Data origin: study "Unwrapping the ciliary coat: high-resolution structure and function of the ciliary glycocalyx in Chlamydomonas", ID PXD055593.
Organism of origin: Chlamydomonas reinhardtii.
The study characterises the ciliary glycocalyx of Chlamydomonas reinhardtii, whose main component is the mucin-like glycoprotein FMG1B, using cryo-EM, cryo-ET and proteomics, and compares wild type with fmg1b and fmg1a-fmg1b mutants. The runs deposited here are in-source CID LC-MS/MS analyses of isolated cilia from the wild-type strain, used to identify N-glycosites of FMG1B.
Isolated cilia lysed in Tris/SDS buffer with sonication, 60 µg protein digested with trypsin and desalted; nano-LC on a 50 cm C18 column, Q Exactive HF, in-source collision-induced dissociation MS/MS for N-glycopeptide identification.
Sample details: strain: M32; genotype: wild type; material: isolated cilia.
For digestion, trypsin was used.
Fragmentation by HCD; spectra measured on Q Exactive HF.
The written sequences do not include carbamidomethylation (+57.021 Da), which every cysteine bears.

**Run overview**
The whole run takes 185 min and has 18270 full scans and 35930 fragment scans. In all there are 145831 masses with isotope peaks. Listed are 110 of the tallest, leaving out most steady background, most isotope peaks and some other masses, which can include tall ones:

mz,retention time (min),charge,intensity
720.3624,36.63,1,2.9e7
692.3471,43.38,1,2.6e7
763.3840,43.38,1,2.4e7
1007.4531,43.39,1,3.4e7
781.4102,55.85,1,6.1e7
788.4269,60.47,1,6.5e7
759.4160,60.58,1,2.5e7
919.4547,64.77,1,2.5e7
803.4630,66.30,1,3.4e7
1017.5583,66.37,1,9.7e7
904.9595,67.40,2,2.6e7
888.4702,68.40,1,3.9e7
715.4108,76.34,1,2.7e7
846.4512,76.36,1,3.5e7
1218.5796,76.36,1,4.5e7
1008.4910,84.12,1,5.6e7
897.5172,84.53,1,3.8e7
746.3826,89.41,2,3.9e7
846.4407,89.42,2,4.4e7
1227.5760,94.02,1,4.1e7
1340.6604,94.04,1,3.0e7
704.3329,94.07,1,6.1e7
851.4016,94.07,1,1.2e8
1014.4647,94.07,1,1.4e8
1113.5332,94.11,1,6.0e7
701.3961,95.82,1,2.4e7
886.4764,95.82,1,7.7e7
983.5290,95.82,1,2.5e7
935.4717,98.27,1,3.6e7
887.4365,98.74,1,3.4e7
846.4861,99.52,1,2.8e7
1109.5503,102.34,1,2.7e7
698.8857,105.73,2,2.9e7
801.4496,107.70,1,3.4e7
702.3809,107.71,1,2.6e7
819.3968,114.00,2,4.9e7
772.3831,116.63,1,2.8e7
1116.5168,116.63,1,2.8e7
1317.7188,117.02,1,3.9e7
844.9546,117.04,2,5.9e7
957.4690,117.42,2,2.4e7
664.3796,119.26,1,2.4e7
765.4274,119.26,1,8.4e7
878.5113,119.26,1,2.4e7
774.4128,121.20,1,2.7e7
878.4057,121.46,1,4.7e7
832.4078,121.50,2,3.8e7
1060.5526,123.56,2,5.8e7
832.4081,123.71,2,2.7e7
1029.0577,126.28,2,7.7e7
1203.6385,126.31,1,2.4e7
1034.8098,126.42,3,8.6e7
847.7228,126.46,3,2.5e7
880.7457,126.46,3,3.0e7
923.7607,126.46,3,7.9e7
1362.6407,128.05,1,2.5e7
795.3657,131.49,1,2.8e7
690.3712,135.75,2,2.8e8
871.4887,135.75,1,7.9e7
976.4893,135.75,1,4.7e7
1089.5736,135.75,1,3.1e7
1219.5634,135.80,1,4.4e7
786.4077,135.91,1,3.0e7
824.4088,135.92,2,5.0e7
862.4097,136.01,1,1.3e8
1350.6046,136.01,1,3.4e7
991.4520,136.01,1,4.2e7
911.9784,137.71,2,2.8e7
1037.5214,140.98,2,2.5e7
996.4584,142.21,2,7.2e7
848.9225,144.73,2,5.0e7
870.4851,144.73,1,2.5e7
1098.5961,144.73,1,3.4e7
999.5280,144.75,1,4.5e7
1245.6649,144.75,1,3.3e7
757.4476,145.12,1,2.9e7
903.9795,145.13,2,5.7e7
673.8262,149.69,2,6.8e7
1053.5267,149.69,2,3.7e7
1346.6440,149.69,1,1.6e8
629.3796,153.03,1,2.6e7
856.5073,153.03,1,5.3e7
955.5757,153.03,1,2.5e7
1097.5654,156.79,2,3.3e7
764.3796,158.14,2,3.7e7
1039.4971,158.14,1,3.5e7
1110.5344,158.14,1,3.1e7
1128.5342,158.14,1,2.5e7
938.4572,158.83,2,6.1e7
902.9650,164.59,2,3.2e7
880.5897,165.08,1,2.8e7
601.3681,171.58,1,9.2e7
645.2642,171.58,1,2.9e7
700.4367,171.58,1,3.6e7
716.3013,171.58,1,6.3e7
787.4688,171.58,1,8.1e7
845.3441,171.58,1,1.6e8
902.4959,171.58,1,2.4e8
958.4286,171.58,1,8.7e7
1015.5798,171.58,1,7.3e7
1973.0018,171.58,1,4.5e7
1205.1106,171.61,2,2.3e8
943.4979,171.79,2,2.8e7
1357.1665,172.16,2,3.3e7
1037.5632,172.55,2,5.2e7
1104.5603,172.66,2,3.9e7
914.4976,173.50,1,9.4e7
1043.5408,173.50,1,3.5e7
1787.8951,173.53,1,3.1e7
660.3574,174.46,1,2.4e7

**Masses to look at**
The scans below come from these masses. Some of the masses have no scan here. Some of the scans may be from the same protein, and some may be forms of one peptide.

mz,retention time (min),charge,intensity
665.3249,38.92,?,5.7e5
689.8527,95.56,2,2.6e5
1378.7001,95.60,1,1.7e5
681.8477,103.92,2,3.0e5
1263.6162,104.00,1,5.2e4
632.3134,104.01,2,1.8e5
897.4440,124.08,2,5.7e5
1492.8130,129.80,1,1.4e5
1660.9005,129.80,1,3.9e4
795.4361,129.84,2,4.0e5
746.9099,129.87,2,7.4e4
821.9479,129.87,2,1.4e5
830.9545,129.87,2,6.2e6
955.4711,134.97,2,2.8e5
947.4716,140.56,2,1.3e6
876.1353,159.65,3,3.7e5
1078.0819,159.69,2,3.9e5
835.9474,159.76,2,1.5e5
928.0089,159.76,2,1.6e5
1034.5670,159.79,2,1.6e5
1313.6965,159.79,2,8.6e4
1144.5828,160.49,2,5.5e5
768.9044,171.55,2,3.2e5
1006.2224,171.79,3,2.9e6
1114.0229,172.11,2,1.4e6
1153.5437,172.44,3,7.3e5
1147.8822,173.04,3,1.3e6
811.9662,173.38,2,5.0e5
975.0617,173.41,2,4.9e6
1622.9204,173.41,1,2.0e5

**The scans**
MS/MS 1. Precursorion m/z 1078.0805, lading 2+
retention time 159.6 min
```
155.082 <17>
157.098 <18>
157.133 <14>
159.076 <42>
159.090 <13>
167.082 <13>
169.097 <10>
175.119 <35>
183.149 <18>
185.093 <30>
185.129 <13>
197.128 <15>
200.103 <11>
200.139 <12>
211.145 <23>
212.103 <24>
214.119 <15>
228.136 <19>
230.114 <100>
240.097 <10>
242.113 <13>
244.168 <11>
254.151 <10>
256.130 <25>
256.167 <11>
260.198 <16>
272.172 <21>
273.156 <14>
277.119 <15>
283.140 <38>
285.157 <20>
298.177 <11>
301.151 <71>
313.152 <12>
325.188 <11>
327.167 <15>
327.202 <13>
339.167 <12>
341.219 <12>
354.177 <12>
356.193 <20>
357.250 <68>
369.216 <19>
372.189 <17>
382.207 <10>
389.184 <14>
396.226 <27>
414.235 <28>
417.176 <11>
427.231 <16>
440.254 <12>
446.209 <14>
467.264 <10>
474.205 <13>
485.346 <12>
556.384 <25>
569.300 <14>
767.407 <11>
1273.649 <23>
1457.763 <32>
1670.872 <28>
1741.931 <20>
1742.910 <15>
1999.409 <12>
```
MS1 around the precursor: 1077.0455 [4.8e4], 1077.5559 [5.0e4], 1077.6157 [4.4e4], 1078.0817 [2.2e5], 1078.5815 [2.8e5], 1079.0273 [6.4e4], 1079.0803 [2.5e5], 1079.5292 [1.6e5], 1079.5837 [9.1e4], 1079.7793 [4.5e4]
Peak assignments:
y2	260.20
y3	357.25
y4	485.35
y5	556.38
y12	1273.65
y14	1457.76
y17	1670.87
y18	1741.93
b2	159.08
b3	230.11
b4	301.15
b5	414.24
b3-H2O	212.10
b4-H2O	283.14
b5-H2O	396.23
b6-H2O	467.26
a4	273.16
int(GV)	157.10
int(AL-CO)	157.13
int(PL-CO)	183.15
int(AL)	185.13
int(AK)	200.14
int(PL)	211.15
int(AAA)	214.12
int(GVA)	228.14
int(AAL)	256.17
int(AGGV)	285.16
int(AAAL)	327.20
int(GVAL)	341.22
int(MDAK)	446.21
Best match: SAAALAGGVALDEAGVMDAKPLK 99%

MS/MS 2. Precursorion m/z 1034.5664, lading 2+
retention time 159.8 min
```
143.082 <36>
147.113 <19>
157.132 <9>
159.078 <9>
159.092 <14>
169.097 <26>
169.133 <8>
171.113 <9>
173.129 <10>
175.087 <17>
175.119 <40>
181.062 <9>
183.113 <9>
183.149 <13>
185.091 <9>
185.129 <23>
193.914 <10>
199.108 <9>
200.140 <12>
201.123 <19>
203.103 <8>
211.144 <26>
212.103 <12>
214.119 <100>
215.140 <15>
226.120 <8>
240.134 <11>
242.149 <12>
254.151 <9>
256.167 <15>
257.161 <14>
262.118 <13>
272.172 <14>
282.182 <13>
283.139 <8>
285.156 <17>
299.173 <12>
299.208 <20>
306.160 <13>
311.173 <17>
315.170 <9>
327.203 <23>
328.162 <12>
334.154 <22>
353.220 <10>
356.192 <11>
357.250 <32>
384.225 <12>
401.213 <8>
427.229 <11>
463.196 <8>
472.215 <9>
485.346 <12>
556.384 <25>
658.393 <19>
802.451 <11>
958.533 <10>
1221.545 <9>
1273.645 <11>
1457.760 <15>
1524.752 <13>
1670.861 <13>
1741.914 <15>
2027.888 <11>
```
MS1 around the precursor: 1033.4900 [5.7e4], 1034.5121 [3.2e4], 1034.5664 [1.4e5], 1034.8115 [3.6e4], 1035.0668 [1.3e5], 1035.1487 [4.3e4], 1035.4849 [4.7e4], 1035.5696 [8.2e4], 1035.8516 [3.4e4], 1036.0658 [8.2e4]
Against scan 1, the neutral mass is about 87.03 Da lighter. Shared peaks include that scan's y3, y4, y5, y12, y14 and y18. Moved by the same mass: scan 1's b3 to 143.08 (b2 here), b4 to 214.12 (b3 here), b5 to 327.20 (b4 here).
Peak assignments:
y1	147.11
y3	357.25
y4	485.35
y5	556.38
y7	802.45
y9	958.53
y12	1273.65
y14	1457.76
y18	1741.91
b2	143.08
b3	214.12
b4	327.20
a4	299.21
int(LAG)	242.15
int(AAL)	256.17
int(AGGV)	285.16
int(LAGG)	299.17
Best match: AAALAGGVALDEAGVMDAKPLK 99%

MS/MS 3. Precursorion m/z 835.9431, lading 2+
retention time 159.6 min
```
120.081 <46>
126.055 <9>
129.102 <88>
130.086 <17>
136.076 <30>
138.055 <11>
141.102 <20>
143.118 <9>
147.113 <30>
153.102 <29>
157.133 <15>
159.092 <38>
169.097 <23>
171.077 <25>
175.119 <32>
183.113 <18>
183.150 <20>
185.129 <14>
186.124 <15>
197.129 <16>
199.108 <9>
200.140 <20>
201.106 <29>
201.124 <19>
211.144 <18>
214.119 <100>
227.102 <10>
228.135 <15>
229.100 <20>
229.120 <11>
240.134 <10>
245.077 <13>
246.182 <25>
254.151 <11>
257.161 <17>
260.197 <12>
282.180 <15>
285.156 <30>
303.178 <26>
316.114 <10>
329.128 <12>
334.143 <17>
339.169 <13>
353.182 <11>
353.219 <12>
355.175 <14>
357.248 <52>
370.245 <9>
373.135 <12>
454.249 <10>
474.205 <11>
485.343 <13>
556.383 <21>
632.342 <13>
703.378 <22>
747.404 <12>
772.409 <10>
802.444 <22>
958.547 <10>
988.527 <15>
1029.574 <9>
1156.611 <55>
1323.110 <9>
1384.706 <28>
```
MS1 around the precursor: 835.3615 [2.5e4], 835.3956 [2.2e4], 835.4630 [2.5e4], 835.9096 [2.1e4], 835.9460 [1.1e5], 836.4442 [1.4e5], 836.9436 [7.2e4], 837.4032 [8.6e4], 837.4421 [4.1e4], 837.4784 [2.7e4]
Against scan 2, the neutral mass is about 397.25 Da lighter. The peaks in common include scan 2's y1, y3, y4, y5, y7 and y9.
Peak assignments:
y1	147.11
y2	260.20
y3	357.25
y4	485.34
y5	556.38
y7	802.44
y9	958.55
y10	1029.57
b3	214.12
b4	285.16
y1-H2O	129.10
y1-NH3	130.09
a3	186.12
a4	257.16
int(GVA)	228.14
int(DEA)	316.11
int(DEAG)	373.14
Best match: GGVALDEAGVMDAKPLK 99%

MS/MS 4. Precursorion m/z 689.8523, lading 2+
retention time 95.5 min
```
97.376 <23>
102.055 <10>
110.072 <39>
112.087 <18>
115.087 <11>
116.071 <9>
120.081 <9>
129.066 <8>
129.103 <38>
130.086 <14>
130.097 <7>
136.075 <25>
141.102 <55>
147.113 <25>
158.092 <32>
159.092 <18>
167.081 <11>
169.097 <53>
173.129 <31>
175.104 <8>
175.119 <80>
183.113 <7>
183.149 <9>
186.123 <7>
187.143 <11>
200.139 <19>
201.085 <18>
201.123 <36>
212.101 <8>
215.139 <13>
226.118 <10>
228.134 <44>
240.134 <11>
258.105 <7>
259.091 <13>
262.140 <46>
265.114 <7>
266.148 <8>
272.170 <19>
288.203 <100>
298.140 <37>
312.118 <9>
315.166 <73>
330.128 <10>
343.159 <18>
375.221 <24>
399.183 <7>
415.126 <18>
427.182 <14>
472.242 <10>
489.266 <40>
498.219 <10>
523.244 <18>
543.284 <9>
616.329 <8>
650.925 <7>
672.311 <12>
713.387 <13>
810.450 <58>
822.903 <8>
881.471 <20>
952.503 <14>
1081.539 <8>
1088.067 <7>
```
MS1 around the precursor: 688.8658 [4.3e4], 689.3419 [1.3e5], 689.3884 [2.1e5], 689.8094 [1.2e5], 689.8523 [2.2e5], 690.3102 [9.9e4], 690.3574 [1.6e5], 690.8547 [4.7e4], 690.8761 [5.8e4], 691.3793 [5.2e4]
Peak assignments:
y1	175.12
y2	288.20
y7	713.39
y8	810.45
b2	169.10
b3	298.14
b4	427.18
b5	498.22
y1-NH3	158.09
a2	141.10
int(AAP)	240.13
int(APP)	266.15
int(AEE-H2O)	312.12
int(AEE)	330.13
imm(E)	102.06
imm(R-NH3)	112.09
Best match: PAEEAAPPAAADLR 99%

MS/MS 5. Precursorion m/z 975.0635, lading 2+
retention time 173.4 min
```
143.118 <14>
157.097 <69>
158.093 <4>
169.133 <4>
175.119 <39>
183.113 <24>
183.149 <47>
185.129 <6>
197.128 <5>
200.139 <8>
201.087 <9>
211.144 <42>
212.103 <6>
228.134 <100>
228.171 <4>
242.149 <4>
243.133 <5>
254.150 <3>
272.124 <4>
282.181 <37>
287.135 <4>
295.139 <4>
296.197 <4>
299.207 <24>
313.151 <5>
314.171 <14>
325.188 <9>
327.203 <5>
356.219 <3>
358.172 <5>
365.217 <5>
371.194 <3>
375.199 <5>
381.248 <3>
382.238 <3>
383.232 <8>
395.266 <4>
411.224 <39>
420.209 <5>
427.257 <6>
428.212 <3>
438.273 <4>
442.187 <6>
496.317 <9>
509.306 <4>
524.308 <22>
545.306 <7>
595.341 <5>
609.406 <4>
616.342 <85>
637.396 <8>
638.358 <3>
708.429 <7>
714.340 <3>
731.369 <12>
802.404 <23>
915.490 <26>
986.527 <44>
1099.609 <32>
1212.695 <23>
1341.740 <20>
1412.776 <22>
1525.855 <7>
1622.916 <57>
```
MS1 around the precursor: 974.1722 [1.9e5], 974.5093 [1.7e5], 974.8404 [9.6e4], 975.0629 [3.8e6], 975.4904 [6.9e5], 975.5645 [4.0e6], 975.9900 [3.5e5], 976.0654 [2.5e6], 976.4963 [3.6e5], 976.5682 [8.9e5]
Peak assignments:
y1	175.12
y3	375.20
y5	545.31
y6	616.34
y7	731.37
y8	802.40
y9	915.49
y10	986.53
y11	1099.61
y12	1212.70
y13	1341.74
y14	1412.78
y15	1525.86
y16	1622.92
b2	157.10
b3	228.13
b4	327.20
y1-NH3	158.09
y2-NH3	287.14
y3-NH3	358.17
y7-NH3	714.34
a3	200.14
a4	299.21
int(VP-CO)	169.13
int(PL-CO)	183.15
int(LA)	185.13
int(VP)	197.13
int(AE)	201.09
int(PL)	211.14
int(AGL)	242.15
int(EL)	243.13
int(PLA)	282.18
int(LAE)	314.17
int(GAVP)	325.19
int(ELL)	356.22
int(ALAD)	371.19
int(AVPL)	381.25
int(PLAE)	411.22
int(LAEL)	427.26
int(PLAEL)	524.31
int(PLAELL)	637.40
Best match: VGAVPLAELLALADAGLAER 99%

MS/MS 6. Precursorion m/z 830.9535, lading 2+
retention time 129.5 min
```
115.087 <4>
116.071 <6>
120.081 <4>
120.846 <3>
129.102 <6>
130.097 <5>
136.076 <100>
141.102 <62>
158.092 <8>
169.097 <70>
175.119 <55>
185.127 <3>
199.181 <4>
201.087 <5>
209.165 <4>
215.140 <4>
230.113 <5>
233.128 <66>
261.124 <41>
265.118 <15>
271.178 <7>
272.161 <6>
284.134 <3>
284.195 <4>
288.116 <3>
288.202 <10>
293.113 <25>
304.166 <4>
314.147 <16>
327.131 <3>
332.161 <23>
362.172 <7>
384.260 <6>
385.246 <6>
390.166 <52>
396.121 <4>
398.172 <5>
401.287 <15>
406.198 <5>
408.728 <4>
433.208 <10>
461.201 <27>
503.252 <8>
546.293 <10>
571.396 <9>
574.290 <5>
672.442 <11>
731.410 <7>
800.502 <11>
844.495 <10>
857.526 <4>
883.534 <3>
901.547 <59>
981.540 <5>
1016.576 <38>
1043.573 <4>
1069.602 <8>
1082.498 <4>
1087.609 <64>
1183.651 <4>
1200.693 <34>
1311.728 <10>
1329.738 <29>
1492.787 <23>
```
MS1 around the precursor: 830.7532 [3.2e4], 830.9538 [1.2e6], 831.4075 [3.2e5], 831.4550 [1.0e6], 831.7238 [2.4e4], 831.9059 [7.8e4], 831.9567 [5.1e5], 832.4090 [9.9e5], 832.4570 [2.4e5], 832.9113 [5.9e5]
Peak assignments:
y1	175.12
y2	288.20
y3	401.29
y5	571.40
y6	672.44
y7	800.50
y8	901.55
y9	1016.58
y10	1087.61
y11	1200.69
y12	1329.74
y13	1492.79
b2	169.10
b3	332.16
b4	461.20
b5	574.29
y1-NH3	158.09
y2-NH3	271.18
y3-NH3	384.26
y8-H2O	883.53
y10-H2O	1069.60
y12-H2O	1311.73
b3-H2O	314.15
a2	141.10
a3	304.17
a4	433.21
a5	546.29
int(LA)	185.13
int(TQ)	230.11
int(PY-CO)	233.13
int(PY)	261.12
int(YE-CO)	265.12
int(TGI)	272.16
int(GIL)	284.20
int(ADT)	288.12
int(YE)	293.11
int(TGIL)	385.25
int(PYE)	390.17
int(YEL)	406.20
int(PYEL)	503.25
imm(Y)	136.08
Best match: APYELADTQTGILLR 99%

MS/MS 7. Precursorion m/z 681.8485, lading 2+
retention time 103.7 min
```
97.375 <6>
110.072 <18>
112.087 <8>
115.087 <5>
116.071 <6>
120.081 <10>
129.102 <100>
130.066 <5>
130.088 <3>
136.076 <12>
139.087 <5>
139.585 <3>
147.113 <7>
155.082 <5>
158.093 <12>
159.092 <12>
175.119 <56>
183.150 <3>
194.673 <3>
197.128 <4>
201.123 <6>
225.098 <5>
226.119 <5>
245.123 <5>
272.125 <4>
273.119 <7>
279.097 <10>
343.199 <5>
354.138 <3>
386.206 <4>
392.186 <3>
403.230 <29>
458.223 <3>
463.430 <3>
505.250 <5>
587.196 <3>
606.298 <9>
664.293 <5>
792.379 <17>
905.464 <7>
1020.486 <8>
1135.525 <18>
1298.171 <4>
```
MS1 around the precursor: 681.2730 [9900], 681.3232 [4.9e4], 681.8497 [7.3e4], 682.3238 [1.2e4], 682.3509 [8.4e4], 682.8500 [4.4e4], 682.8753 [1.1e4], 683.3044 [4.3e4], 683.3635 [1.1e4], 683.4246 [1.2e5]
Peak assignments:
y1	175.12
y4	505.25
y5	606.30
y6	792.38
y7	905.46
y8	1020.49
y9	1135.53
b3	343.20
b4	458.22
y1-NH3	158.09
y2-NH3	245.12
imm(R-NH3)	112.09
imm(W)	159.09
Best match: VKDDIWTGWSR 98%

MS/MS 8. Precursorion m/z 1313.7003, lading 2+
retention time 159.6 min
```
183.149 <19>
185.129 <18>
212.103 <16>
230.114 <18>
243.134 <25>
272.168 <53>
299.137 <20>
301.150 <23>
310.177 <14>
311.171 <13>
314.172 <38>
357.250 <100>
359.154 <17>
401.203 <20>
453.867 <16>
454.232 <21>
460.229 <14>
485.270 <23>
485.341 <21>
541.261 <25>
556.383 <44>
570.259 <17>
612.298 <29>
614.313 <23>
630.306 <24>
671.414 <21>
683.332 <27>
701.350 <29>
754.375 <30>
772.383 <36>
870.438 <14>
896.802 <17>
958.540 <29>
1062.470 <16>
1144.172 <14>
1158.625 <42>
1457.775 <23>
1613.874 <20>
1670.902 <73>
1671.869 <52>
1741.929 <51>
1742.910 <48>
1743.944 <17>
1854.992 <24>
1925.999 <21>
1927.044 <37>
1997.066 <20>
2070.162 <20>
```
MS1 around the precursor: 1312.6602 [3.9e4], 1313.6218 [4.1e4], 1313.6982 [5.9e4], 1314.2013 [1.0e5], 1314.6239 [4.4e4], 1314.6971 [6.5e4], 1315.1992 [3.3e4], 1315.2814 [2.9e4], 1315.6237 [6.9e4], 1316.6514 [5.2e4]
Against scan 1, the neutral mass is about 471.24 Da heavier. The peaks in common include scan 1's y3, y4, y5, y14, y17 and y18. Moved by the same mass: scan 1's b2 to 630.31 (b7 here), b3 to 701.35 (b8 here), b4 to 772.38 (b9 here).
Peak assignments:
y3	357.25
y4	485.34
y5	556.38
y6	671.41
y9	958.54
y11	1158.63
y14	1457.78
y16	1613.87
y17	1670.90
y18	1741.93
y19	1854.99
y20	1926.00
y21	1997.07
b4	401.20
b7	630.31
b8	701.35
b9	772.38
b5-H2O	454.23
b6-H2O	541.26
b7-H2O	612.30
b8-H2O	683.33
b9-H2O	754.38
int(AL)	185.13
int(ASA-H2O)	212.10
int(ASA)	230.11
int(LE)	243.13
int(ASAA)	301.15
int(ALE)	314.17
int(EASA)	359.15
Best match: SALEASAAALAGGVALDEAGVMDAKPLK 99%

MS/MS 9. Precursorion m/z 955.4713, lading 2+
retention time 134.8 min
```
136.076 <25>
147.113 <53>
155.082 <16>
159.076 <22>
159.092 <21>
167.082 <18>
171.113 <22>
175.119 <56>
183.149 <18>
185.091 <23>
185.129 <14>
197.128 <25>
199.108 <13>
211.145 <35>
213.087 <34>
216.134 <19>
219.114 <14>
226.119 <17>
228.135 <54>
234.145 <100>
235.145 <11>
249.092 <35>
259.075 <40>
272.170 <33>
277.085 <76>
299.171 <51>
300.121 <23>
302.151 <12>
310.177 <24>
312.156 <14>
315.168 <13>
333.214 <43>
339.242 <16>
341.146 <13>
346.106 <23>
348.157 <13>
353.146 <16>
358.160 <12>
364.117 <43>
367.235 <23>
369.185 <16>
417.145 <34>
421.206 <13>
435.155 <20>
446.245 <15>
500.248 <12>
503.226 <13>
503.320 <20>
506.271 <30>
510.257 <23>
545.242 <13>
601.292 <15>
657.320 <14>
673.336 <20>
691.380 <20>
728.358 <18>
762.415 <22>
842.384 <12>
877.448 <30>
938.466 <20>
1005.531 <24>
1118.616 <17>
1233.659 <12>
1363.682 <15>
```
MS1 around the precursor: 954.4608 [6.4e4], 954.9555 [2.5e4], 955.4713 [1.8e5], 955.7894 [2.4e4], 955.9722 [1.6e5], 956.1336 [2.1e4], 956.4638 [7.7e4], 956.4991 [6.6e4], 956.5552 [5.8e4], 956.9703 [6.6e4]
Peak assignments:
y1	147.11
y2	234.15
y3	333.21
y5	503.32
y7	691.38
y8	762.42
y9	877.45
y10	1005.53
y11	1118.62
y12	1233.66
b2	277.09
b3	364.12
b4	435.16
y2-H2O	216.13
y13-NH3++	673.34
b2-CH4SO	213.09
b2-H2O	259.08
b3-CH4SO	300.12
b3-H2O	346.11
b4-H2O	417.15
a2	249.09
int(SA)	159.08
int(GL)	171.11
int(AL)	185.13
int(MGL)	302.15
int(KDA)	315.17
int(LED)	358.16
Best match: M(+15.99)ESALEDLKDAGMGLVSK 99%

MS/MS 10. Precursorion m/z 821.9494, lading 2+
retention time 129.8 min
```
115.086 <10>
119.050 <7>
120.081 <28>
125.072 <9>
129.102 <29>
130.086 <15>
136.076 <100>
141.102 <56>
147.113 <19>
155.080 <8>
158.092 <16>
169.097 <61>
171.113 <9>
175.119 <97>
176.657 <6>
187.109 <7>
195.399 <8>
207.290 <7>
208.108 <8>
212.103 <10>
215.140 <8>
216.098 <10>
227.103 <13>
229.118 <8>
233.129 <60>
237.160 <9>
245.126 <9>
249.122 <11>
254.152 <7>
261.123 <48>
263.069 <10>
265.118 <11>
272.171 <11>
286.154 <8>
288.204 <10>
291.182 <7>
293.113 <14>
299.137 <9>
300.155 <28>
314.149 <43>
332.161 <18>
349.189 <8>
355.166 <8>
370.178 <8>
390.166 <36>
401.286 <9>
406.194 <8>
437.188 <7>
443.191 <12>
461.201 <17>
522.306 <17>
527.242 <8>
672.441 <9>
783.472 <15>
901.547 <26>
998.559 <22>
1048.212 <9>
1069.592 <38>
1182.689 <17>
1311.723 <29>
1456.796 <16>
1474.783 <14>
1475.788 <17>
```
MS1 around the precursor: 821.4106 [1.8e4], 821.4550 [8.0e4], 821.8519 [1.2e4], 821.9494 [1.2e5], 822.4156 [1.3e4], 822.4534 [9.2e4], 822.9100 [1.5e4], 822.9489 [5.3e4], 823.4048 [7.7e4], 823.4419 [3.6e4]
Against scan 6, the neutral mass is about 18.01 Da lighter. Shared peaks include that scan's b2, b3, b4, y1, y2, y3, y6 and y8. Shifted by that mass: scan 6's y9 to 998.56, y10 to 1069.59, y11 to 1182.69, y12 to 1311.72, y13 to 1474.78.
Peak assignments:
y1	175.12
y2	288.20
y3	401.29
y6	672.44
y8	901.55
y9	998.56
y10	1069.59
y11	1182.69
y12	1311.72
y13	1474.78
b2	169.10
b3	332.16
b4	461.20
y1-NH3	158.09
y7-NH3	783.47
y13-H2O	1456.80
b3-H2O	314.15
b4-H2O	443.19
a2	141.10
int(GI)	171.11
int(PY-CO)	233.13
int(PY)	261.12
int(YE-CO)	265.12
int(YE)	293.11
int(PYE)	390.17
int(YEL)	406.19
imm(Y)	136.08
y13 isotope	1475.79
Best match: APYELAD(-18.01)TQTGILLR 90%

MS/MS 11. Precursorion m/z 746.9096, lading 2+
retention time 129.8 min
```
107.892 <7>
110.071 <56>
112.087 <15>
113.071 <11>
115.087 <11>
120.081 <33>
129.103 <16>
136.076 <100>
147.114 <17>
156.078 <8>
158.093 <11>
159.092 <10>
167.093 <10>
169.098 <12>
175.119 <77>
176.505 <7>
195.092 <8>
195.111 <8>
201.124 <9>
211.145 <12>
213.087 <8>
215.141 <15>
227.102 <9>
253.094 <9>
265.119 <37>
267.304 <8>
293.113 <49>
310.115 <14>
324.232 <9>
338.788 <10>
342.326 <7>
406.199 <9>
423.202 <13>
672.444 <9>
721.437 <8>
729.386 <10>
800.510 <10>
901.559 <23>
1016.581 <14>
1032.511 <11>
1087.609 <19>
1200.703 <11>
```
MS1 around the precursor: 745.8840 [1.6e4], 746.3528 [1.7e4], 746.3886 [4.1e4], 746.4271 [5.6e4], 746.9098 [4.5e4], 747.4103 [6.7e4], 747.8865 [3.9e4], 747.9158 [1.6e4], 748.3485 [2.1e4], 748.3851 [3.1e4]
Against scan 6, this peptide measures about 168.09 Da lighter. The two peak together, so the shorter may have broken off the longer in the ion source. The peaks in common include that scan's y1, y6, y7, y8, y9, y10 and y11. Shifted by that mass: scan 6's b4 to 293.11 (b2 here), b5 to 406.20 (b3 here).
Peak assignments:
y1	175.12
y6	672.44
y7	800.51
y8	901.56
y9	1016.58
y10	1087.61
y11	1200.70
b2	293.11
b3	406.20
y1-NH3	158.09
a2	265.12
imm(R-NH3)	112.09
imm(Y)	136.08
Best match: YELADTQTGILLR 99%

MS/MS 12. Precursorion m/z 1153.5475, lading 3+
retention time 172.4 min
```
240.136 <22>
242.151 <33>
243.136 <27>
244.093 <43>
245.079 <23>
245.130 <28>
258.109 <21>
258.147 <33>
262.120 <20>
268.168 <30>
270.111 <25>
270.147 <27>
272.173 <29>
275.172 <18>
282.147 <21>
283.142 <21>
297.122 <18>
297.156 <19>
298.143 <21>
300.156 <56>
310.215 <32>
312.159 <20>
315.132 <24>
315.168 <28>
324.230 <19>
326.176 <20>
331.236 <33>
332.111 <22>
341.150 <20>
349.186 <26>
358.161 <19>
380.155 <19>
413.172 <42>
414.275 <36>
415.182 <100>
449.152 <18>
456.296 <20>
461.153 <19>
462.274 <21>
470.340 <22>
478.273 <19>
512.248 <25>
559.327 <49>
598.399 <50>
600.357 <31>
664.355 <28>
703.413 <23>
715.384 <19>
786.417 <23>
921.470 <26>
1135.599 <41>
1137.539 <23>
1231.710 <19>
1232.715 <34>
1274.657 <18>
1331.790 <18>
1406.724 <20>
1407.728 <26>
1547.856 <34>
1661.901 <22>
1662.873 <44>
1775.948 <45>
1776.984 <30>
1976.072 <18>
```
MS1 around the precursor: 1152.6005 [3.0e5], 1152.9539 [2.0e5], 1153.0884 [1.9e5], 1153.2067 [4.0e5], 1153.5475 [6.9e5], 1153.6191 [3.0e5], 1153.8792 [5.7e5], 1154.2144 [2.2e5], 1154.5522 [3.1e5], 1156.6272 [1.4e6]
Peak assignments:
y3	331.24
y4	478.27
y5	664.36
y8	921.47
y10	1137.54
b3	300.16
b4	415.18
y4-CH4SO	414.28
y5-CH4SO	600.36
y6-CH4SO	715.38
y7-CH4SO	786.42
b3-H2O	282.15
Best match: DLADVDTDELKESLSNLAENFDTAADWM(+15.99)LAK via the M+2 peak 50% or DLADVDTDELKESLSN(+0.98)LAENFDTAADWM(+15.99)LAK via the M+1 peak 5% or something unlisted 45%
The extra dalton could be deamidation or an isotope peak.

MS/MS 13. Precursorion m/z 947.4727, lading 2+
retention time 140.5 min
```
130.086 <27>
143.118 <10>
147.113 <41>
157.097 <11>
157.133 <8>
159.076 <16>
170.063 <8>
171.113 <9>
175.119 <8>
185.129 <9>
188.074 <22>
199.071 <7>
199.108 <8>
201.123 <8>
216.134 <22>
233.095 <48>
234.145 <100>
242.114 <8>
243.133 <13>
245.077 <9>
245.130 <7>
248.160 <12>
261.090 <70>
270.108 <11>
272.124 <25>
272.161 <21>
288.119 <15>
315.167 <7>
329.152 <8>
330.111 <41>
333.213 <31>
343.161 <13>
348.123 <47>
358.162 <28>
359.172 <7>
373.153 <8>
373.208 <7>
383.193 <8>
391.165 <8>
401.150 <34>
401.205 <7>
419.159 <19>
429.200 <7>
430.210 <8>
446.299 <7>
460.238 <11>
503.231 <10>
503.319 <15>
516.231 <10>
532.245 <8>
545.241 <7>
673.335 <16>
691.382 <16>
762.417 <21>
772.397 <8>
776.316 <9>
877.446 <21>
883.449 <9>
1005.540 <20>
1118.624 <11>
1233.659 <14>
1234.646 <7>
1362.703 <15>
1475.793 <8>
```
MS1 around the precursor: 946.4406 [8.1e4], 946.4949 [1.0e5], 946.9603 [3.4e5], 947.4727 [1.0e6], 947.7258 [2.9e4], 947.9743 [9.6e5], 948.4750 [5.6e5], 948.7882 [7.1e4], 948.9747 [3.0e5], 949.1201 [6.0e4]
Relative to scan 9, the neutral mass is about 16.00 Da lighter. Recurring here: that scan's y3, y5, y7, y8, y9, y10, y11 and y12. Shifted by that mass: scan 9's b2 to 261.09, b3 to 348.12, b4 to 419.16.
Peak assignments:
y1	147.11
y2	234.15
y3	333.21
y4	446.30
y5	503.32
y7	691.38
y8	762.42
y9	877.45
y10	1005.54
y11	1118.62
y12	1233.66
y13	1362.70
b2	261.09
b3	348.12
b4	419.16
b5	532.25
b7	776.32
y1-NH3	130.09
y2-H2O	216.13
y13-NH3++	673.34
b3-H2O	330.11
b4-H2O	401.15
a2	233.10
a4	391.17
int(GL-CO)	143.12
int(AL-CO)	157.13
int(SA)	159.08
int(GL)	171.11
int(AL)	185.13
int(LE)	243.13
int(ED)	245.08
int(ESA-H2O)	270.11
int(SAL)	272.16
int(ESA)	288.12
int(KDA)	315.17
int(LED)	358.16
int(GMGL)	359.17
int(ESAL)	401.21
int(ALED)	429.20
Best match: MESALEDLKDAGMGLVSK 99%

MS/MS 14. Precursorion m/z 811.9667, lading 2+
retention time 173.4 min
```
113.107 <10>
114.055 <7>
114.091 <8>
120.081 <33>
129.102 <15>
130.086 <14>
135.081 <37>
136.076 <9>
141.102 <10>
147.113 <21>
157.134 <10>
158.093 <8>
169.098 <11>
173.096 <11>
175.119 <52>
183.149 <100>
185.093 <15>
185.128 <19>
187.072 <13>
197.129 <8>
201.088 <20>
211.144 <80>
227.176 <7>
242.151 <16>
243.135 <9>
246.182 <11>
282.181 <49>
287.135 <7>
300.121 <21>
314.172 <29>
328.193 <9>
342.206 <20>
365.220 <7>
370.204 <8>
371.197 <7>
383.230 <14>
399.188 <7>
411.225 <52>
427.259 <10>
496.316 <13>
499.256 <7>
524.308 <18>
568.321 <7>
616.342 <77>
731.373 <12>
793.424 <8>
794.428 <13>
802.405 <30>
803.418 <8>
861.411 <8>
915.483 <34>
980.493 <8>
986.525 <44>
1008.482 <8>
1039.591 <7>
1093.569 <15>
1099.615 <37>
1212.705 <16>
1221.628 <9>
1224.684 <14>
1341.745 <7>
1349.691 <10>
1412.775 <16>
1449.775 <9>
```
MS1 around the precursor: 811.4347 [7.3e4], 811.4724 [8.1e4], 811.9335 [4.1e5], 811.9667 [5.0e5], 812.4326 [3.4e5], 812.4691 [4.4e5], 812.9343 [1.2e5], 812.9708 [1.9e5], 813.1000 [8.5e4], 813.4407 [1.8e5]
Compared with scan 5, this peptide measures about 326.19 Da lighter. The two peak together, so the shorter may have broken off the longer in the ion source. The peaks in common include that scan's y7, y8, y9, y10, y11, y12, y13 and y14.
Peak assignments:
y1	175.12
y6	616.34
y7	731.37
y8	802.41
y9	915.48
y10	986.53
y11	1099.62
y12	1212.71
y13	1341.75
y14	1412.78
b2	211.14
b3	282.18
b4	411.23
b5	524.31
y1-NH3	158.09
y2-NH3	287.14
a2	183.15
a4	383.23
a5	496.32
int(LA-CO)	157.13
int(LA)	185.13
int(AD)	187.07
int(AE)	201.09
int(LL)	227.18
int(AGL)	242.15
int(EL)	243.14
int(LAE)	314.17
Best match: PLAELLALADAGLAER 99%

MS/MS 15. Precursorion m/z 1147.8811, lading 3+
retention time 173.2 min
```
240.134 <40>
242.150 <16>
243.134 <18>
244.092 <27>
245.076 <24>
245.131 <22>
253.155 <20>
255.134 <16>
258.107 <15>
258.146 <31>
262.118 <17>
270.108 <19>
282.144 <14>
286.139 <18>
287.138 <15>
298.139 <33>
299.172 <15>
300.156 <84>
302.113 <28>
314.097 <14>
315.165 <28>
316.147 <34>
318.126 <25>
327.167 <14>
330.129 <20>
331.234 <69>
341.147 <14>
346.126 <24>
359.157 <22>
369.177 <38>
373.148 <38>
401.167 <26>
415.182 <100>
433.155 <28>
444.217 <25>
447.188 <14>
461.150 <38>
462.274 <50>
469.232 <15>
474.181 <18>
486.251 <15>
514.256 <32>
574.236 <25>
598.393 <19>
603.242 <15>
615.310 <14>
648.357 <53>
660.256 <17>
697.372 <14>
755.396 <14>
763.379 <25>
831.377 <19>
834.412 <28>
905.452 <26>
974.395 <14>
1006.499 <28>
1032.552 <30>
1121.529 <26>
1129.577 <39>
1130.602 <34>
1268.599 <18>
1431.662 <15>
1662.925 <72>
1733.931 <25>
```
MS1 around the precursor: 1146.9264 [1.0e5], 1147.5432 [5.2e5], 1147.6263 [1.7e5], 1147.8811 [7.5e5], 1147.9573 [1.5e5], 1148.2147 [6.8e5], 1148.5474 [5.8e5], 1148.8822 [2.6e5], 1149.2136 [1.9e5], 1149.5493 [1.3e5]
Peak assignments:
y3	331.23
y4	462.27
y5	648.36
y6	763.38
y7	834.41
y8	905.45
y9	1006.50
y10	1121.53
y11	1268.60
b3	300.16
b4	415.18
b5	514.26
b9	974.40
b13	1431.66
b3-H2O	282.14
int(AAD)	258.11
int(ADV)	286.14
int(NLA)	299.17
int(LSN)	315.17
int(DVD)	330.13
int(TDE)	346.13
int(DTAA)	359.16
int(ADW)	373.15
int(ADVD)	401.17
int(DWM)	433.16
int(DTDE)	461.15
Best match: DLADVDTDELKESLSNLAENFDTAADWMLAK via the M+1 peak 75% or DLADVDTDELKESLSN(+0.98)LAENFDTAADWMLAK 10% or DLADVDTDELKESLSNLAEN(+0.98)FDTAADWMLAK 5%
The extra dalton could be deamidation or an isotope peak.

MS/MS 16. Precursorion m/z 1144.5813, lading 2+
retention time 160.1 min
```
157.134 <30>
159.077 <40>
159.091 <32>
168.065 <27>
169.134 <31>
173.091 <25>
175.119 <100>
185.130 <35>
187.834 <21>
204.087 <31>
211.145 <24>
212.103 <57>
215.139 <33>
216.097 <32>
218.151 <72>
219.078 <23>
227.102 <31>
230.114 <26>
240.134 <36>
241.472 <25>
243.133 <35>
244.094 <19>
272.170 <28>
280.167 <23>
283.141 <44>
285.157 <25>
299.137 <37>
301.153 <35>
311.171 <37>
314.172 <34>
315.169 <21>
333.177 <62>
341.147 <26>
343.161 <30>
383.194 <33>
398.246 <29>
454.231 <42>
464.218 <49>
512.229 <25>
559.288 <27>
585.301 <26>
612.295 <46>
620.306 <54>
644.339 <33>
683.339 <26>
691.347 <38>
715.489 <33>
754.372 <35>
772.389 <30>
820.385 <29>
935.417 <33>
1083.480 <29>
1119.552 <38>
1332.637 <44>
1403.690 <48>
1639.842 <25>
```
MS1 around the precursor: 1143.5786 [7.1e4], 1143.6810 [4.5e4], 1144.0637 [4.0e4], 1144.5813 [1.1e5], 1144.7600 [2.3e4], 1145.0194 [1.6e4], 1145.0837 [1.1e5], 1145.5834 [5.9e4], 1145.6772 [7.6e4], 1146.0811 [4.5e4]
Against scan 8, the neutral mass is about 338.24 Da lighter. The peaks in common include that scan's b9. Shifted by that mass: scan 8's y5 to 218.15 (y2 here), y6 to 333.18 (y3 here), y9 to 620.31 (y6 here), y11 to 820.39 (y8 here), y17 to 1332.64 (y14 here).
Peak assignments:
y2	218.15
y3	333.18
y4	464.22
y6	620.31
y7	691.35
y8	820.39
y9	935.42
y14	1332.64
y15	1403.69
b2	159.08
b9	772.39
y3-H2O	315.17
b4-H2O	383.19
b5-H2O	454.23
b7-H2O	612.30
b8-H2O	683.34
b9-H2O	754.37
int(ASA-H2O)	212.10
int(ASA)	230.11
int(AGGV)	285.16
int(ASAA)	301.15
int(ALE)	314.17
Best match: SALEASAAALAGGVALDEAGVMDAK 99%

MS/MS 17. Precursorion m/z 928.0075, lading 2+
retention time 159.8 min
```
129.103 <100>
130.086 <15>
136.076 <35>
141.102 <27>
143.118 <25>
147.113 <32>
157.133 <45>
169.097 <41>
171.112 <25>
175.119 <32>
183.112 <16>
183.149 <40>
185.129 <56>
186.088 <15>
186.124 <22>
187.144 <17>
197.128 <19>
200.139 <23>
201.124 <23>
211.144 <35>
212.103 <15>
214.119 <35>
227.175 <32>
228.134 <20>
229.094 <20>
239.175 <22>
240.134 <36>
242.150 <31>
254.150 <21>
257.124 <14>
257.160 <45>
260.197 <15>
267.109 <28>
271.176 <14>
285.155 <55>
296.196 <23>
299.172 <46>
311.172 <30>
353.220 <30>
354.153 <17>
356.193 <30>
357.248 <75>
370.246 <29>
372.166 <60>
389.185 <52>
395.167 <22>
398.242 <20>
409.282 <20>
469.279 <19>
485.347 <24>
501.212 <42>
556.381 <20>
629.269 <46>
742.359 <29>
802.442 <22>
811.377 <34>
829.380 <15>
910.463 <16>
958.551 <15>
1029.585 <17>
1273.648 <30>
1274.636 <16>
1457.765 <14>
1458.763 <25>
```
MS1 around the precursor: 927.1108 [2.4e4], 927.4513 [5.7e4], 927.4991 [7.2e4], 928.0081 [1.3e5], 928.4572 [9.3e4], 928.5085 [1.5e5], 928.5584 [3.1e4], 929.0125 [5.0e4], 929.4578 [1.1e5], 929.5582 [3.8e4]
Against scan 3, this peptide measures about 184.13 Da heavier. The peaks in common include that scan's y1, y2, y3, y4, y5, y7, y9 and y10. Moved by the same mass: scan 3's b3 to 398.24 (b5 here), b4 to 469.28 (b6 here).
Peak assignments:
y1	147.11
y2	260.20
y3	357.25
y4	485.35
y5	556.38
y7	802.44
y9	958.55
y10	1029.59
y12	1273.65
y14	1457.77
b2	185.13
b3	242.15
b4	299.17
b5	398.24
b6	469.28
y1-H2O	129.10
y1-NH3	130.09
a2	157.13
a4	271.18
a5	370.25
int(AGG)	186.09
int(GGV)	214.12
int(GVA)	228.13
int(AGGV)	285.16
Best match: LAGGVALDEAGVMDAKPLK 99%

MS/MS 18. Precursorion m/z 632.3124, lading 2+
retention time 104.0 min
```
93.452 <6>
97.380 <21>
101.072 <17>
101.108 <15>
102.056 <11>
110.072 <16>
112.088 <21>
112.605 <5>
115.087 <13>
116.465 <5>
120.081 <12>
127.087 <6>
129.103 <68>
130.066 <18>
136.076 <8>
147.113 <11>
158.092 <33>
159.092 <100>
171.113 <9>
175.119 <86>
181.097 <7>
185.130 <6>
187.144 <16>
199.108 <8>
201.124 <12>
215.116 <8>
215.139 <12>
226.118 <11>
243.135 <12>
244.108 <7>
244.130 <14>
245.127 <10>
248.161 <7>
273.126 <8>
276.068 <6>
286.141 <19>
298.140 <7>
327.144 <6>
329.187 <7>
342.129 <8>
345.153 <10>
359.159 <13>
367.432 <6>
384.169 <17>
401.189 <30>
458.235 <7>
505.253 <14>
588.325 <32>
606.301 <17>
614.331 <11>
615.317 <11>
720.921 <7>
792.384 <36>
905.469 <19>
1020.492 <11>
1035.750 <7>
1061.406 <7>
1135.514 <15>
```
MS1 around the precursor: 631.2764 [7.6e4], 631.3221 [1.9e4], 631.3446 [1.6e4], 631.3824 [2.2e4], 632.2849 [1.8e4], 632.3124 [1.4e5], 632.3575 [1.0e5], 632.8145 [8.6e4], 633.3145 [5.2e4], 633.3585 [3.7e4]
Compared with scan 7, the neutral mass is about 99.07 Da lighter. The peaks in common include scan 7's y1, y4, y5, y6, y7, y8 and y9. Shifted by that mass: scan 7's b3 to 244.13 (b2 here), b4 to 359.16 (b3 here).
Peak assignments:
y1	175.12
y4	505.25
y5	606.30
y6	792.38
y7	905.47
y8	1020.49
y9	1135.51
b2	244.13
b3	359.16
y1-NH3	158.09
y2-NH3	245.13
b2-H2O	226.12
b3-NH3	342.13
a1	101.11
int(GW)	244.11
imm(R-NH3)	112.09
imm(W)	159.09
Best match: KDDIWTGWSR 99%

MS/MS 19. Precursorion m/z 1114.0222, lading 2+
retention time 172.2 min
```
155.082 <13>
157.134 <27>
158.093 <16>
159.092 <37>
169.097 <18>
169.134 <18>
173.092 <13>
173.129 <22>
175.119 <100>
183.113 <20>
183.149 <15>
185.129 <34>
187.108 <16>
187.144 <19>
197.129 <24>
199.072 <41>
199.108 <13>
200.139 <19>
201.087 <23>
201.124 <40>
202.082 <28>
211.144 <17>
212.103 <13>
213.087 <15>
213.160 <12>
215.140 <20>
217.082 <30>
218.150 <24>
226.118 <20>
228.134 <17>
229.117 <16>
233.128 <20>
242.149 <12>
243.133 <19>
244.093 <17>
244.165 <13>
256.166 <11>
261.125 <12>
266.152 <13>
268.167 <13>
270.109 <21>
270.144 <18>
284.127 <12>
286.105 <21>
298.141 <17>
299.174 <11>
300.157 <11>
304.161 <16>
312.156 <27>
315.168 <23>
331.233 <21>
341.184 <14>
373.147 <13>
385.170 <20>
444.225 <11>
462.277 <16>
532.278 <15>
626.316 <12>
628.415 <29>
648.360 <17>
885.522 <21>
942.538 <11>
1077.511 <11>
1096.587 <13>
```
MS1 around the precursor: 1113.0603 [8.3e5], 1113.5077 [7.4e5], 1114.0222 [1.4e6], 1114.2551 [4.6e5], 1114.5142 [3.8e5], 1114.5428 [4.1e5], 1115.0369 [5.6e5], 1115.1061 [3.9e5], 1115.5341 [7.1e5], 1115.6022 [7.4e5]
Peak assignments:
y2	218.15
y3	331.23
y4	462.28
y5	648.36
b2	217.08
y2-H2O	200.14
y2-NH3	201.12
b2-H2O	199.07
b3-H2O	312.16
b6-H2O	626.32
int(NLA)	299.17
int(LSN)	315.17
imm(W)	159.09
Best match: ESLSNLAEN(+0.98)FDTAADWMLAK 50% or ESLSNLAENFDTAADWMLAK via the M+1 peak 20% or ESLSN(+0.98)LAENFDTAADWMLAK 5% or something unlisted 25%
The extra dalton could be deamidation or an isotope peak.

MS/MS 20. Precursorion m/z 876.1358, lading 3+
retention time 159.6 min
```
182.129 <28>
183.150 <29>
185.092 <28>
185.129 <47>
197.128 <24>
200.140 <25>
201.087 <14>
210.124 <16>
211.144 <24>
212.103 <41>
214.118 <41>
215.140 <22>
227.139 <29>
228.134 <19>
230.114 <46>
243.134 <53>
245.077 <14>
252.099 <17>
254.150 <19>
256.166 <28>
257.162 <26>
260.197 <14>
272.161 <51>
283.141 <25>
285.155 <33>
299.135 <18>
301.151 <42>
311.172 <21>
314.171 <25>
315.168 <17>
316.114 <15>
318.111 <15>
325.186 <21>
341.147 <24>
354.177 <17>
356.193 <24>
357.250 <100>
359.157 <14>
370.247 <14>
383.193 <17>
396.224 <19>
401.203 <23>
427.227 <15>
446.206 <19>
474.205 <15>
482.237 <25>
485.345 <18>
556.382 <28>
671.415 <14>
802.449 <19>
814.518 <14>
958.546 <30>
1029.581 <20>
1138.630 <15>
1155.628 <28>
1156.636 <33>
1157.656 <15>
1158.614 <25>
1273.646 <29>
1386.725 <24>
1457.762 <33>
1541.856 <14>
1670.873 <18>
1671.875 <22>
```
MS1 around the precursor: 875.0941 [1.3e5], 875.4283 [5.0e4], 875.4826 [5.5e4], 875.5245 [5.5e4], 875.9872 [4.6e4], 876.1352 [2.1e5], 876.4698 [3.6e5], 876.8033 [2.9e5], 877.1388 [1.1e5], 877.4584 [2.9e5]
The same neutral mass as scan 8, in a different charge state and at about the same time. Recurring here: scan 8's y3, y4, y5, y6, y9, y11, y14 and y17.
Peak assignments:
y2	260.20
y3	357.25
y4	485.35
y5	556.38
y6	671.42
y7	802.45
y9	958.55
y10	1029.58
y11	1158.61
y12	1273.65
y13	1386.73
y14	1457.76
y17	1670.87
b3	272.16
b4	401.20
b3-H2O	254.15
b4-H2O	383.19
int(ASA-H2O)	212.10
int(AAA)	214.12
int(GVA)	228.13
int(ASA)	230.11
int(AAL)	256.17
int(AGGV)	285.16
int(ASAA)	301.15
int(ALE)	314.17
int(DAK)	315.17
int(DEA)	316.11
int(MDA)	318.11
int(EASA)	359.16
int(MDAK)	446.21
y17 isotope	1671.88
Best match: SALEASAAALAGGVALDEAGVMDAKPLK 99%

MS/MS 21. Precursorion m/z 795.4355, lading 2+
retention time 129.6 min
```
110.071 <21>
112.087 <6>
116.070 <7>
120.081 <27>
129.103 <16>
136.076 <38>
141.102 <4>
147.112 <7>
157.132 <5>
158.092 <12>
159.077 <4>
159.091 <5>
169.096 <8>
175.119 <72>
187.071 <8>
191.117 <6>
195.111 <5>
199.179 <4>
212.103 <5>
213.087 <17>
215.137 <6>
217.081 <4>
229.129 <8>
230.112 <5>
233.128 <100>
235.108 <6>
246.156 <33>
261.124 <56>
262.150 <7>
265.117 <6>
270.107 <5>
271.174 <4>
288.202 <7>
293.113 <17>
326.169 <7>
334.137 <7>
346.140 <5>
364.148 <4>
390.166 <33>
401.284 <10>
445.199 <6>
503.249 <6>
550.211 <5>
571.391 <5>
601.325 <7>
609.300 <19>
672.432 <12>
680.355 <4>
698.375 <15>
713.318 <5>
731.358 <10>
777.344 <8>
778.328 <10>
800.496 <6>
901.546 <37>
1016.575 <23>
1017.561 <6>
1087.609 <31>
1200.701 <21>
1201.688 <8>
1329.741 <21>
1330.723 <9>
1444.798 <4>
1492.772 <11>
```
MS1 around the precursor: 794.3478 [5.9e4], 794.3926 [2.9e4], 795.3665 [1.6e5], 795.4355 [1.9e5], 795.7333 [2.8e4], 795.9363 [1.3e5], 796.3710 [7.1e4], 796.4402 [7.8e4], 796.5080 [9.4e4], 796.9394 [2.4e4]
Against scan 6, this peptide measures about 71.04 Da lighter. Recurring here: scan 6's y6, y7, y8, y9, y10, y11, y12 and y13. Moved by the same mass: scan 6's b3 to 261.12 (b2 here), b4 to 390.17 (b3 here), b5 to 503.25 (b4 here).
Peak assignments:
y1	175.12
y2	288.20
y3	401.28
y5	571.39
y6	672.43
y7	800.50
y8	901.55
y9	1016.58
y10	1087.61
y11	1200.70
y12	1329.74
y13	1492.77
b2	261.12
b3	390.17
b4	503.25
y1-NH3	158.09
y2-NH3	271.17
a2	233.13
int(TG)	159.08
int(AD)	187.07
int(TQ-H2O)	212.10
int(DT)	217.08
int(TQ)	230.11
int(YE-CO)	265.12
int(YE)	293.11
imm(R-NH3)	112.09
imm(Y)	136.08
Best match: PYELADTQTGILLR 99%

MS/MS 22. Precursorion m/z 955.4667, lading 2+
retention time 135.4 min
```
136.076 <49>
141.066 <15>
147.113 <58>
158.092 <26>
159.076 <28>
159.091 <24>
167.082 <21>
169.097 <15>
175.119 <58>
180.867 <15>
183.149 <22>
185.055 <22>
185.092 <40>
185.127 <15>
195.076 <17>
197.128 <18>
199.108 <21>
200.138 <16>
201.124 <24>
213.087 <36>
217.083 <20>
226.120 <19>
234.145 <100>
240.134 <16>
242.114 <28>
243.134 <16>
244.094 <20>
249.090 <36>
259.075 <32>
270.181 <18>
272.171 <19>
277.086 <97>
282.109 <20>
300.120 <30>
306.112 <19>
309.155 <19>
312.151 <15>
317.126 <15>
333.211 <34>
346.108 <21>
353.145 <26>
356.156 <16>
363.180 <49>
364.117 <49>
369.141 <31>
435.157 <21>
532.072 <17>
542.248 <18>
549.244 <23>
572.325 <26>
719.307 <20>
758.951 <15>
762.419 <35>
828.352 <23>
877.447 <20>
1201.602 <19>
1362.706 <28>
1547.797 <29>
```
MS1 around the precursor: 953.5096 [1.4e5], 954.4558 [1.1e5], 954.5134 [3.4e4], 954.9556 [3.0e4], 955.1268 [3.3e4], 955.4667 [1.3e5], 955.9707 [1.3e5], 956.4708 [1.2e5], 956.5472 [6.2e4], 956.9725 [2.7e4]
The same precursor as scan 9. The peaks in common include that scan's b2, b3, b4, y1, y2, y3, y8 and y9.
Peak assignments:
y1	147.11
y2	234.15
y3	333.21
y8	762.42
y9	877.45
y13	1362.71
b2	277.09
b3	364.12
b4	435.16
b2-CH4SO	213.09
b2-H2O	259.08
b3-CH4SO	300.12
b3-H2O	346.11
a2	249.09
int(DAG)	244.09
int(GLV)	270.18
int(AGMG)	317.13
Best match: M(+15.99)ESALEDLKDAGMGLVSK 99%

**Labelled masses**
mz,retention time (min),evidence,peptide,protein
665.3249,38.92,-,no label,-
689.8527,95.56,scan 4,PAEEAAPPAAADLR,Flagellar associated protein (A0A2K3CXH6)
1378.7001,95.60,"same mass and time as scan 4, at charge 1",PAEEAAPPAAADLR,Flagellar associated protein (A0A2K3CXH6)
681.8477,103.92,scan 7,VKDDIWTGWSR,Flagellar associated protein (A0A2K3CXH6)
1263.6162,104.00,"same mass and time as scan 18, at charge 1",KDDIWTGWSR,Flagellar associated protein (A0A2K3CXH6)
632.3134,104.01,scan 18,KDDIWTGWSR,Flagellar associated protein (A0A2K3CXH6)
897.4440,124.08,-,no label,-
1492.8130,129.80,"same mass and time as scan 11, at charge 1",YELADTQTGILLR,Flagellar associated protein (A0A2K3CXH6)
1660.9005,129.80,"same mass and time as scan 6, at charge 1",APYELADTQTGILLR,Flagellar associated protein (A0A2K3CXH6)
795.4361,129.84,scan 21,PYELADTQTGILLR,Flagellar associated protein (A0A2K3CXH6)
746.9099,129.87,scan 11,YELADTQTGILLR,Flagellar associated protein (A0A2K3CXH6)
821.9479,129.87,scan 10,APYELAD(-18.01)TQTGILLR,Flagellar associated protein (A0A2K3CXH6)
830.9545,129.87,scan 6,APYELADTQTGILLR,Flagellar associated protein (A0A2K3CXH6)
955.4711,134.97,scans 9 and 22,M(+15.99)ESALEDLKDAGMGLVSK,Flagellar associated protein (A0A2K3CXH6)
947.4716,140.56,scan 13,MESALEDLKDAGMGLVSK,Flagellar associated protein (A0A2K3CXH6)
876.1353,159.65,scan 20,SALEASAAALAGGVALDEAGVMDAKPLK,Flagellar associated protein (A0A2K3CXH6)
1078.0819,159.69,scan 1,SAAALAGGVALDEAGVMDAKPLK,Flagellar associated protein (A0A2K3CXH6)
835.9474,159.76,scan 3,GGVALDEAGVMDAKPLK,Flagellar associated protein (A0A2K3CXH6)
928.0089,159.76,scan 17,LAGGVALDEAGVMDAKPLK,Flagellar associated protein (A0A2K3CXH6)
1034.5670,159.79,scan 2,AAALAGGVALDEAGVMDAKPLK,Flagellar associated protein (A0A2K3CXH6)
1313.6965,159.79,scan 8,SALEASAAALAGGVALDEAGVMDAKPLK,Flagellar associated protein (A0A2K3CXH6)
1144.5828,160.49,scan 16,SALEASAAALAGGVALDEAGVMDAK,Flagellar associated protein (A0A2K3CXH6)
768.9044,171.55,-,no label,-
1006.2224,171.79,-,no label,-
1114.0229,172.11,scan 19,ESLSNLAEN(+0.98)FDTAADWMLAK (only a guess),"Flagellar associated protein (A0A2K3CXH6), if the peptide is right"
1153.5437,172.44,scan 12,DLADVDTDELKESLSNLAENFDTAADWM(+15.99)LAK via the M+2 peak (uncertain),"Flagellar associated protein (A0A2K3CXH6), if the peptide is right"
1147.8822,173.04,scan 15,DLADVDTDELKESLSNLAENFDTAADWMLAK via the M+1 peak (uncertain),Flagellar associated protein (A0A2K3CXH6)
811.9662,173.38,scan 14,PLAELLALADAGLAER,Flagellar associated protein (A0A2K3CXH6)
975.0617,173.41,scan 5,VGAVPLAELLALADAGLAER,Flagellar associated protein (A0A2K3CXH6)
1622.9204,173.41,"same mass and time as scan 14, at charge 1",PLAELLALADAGLAER,Flagellar associated protein (A0A2K3CXH6)

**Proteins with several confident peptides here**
- Scans 1, 2, 3, 4, 5, 6, 7, 8, 9, 10, 11, 13, 14, 15, 16, 17, 18, 20, 21 and 22: 16 peptides of Flagellar associated protein (CHLRE_14g614850v5, A0A2K3CXH6). These scans cover residues 1209-1226, 1259-1278, 1285-1298, 1747-1761, 1782-1792, 1896-1923 and 2004-2034 of its 2057 residues. Scans 12 and 19 may belong here too.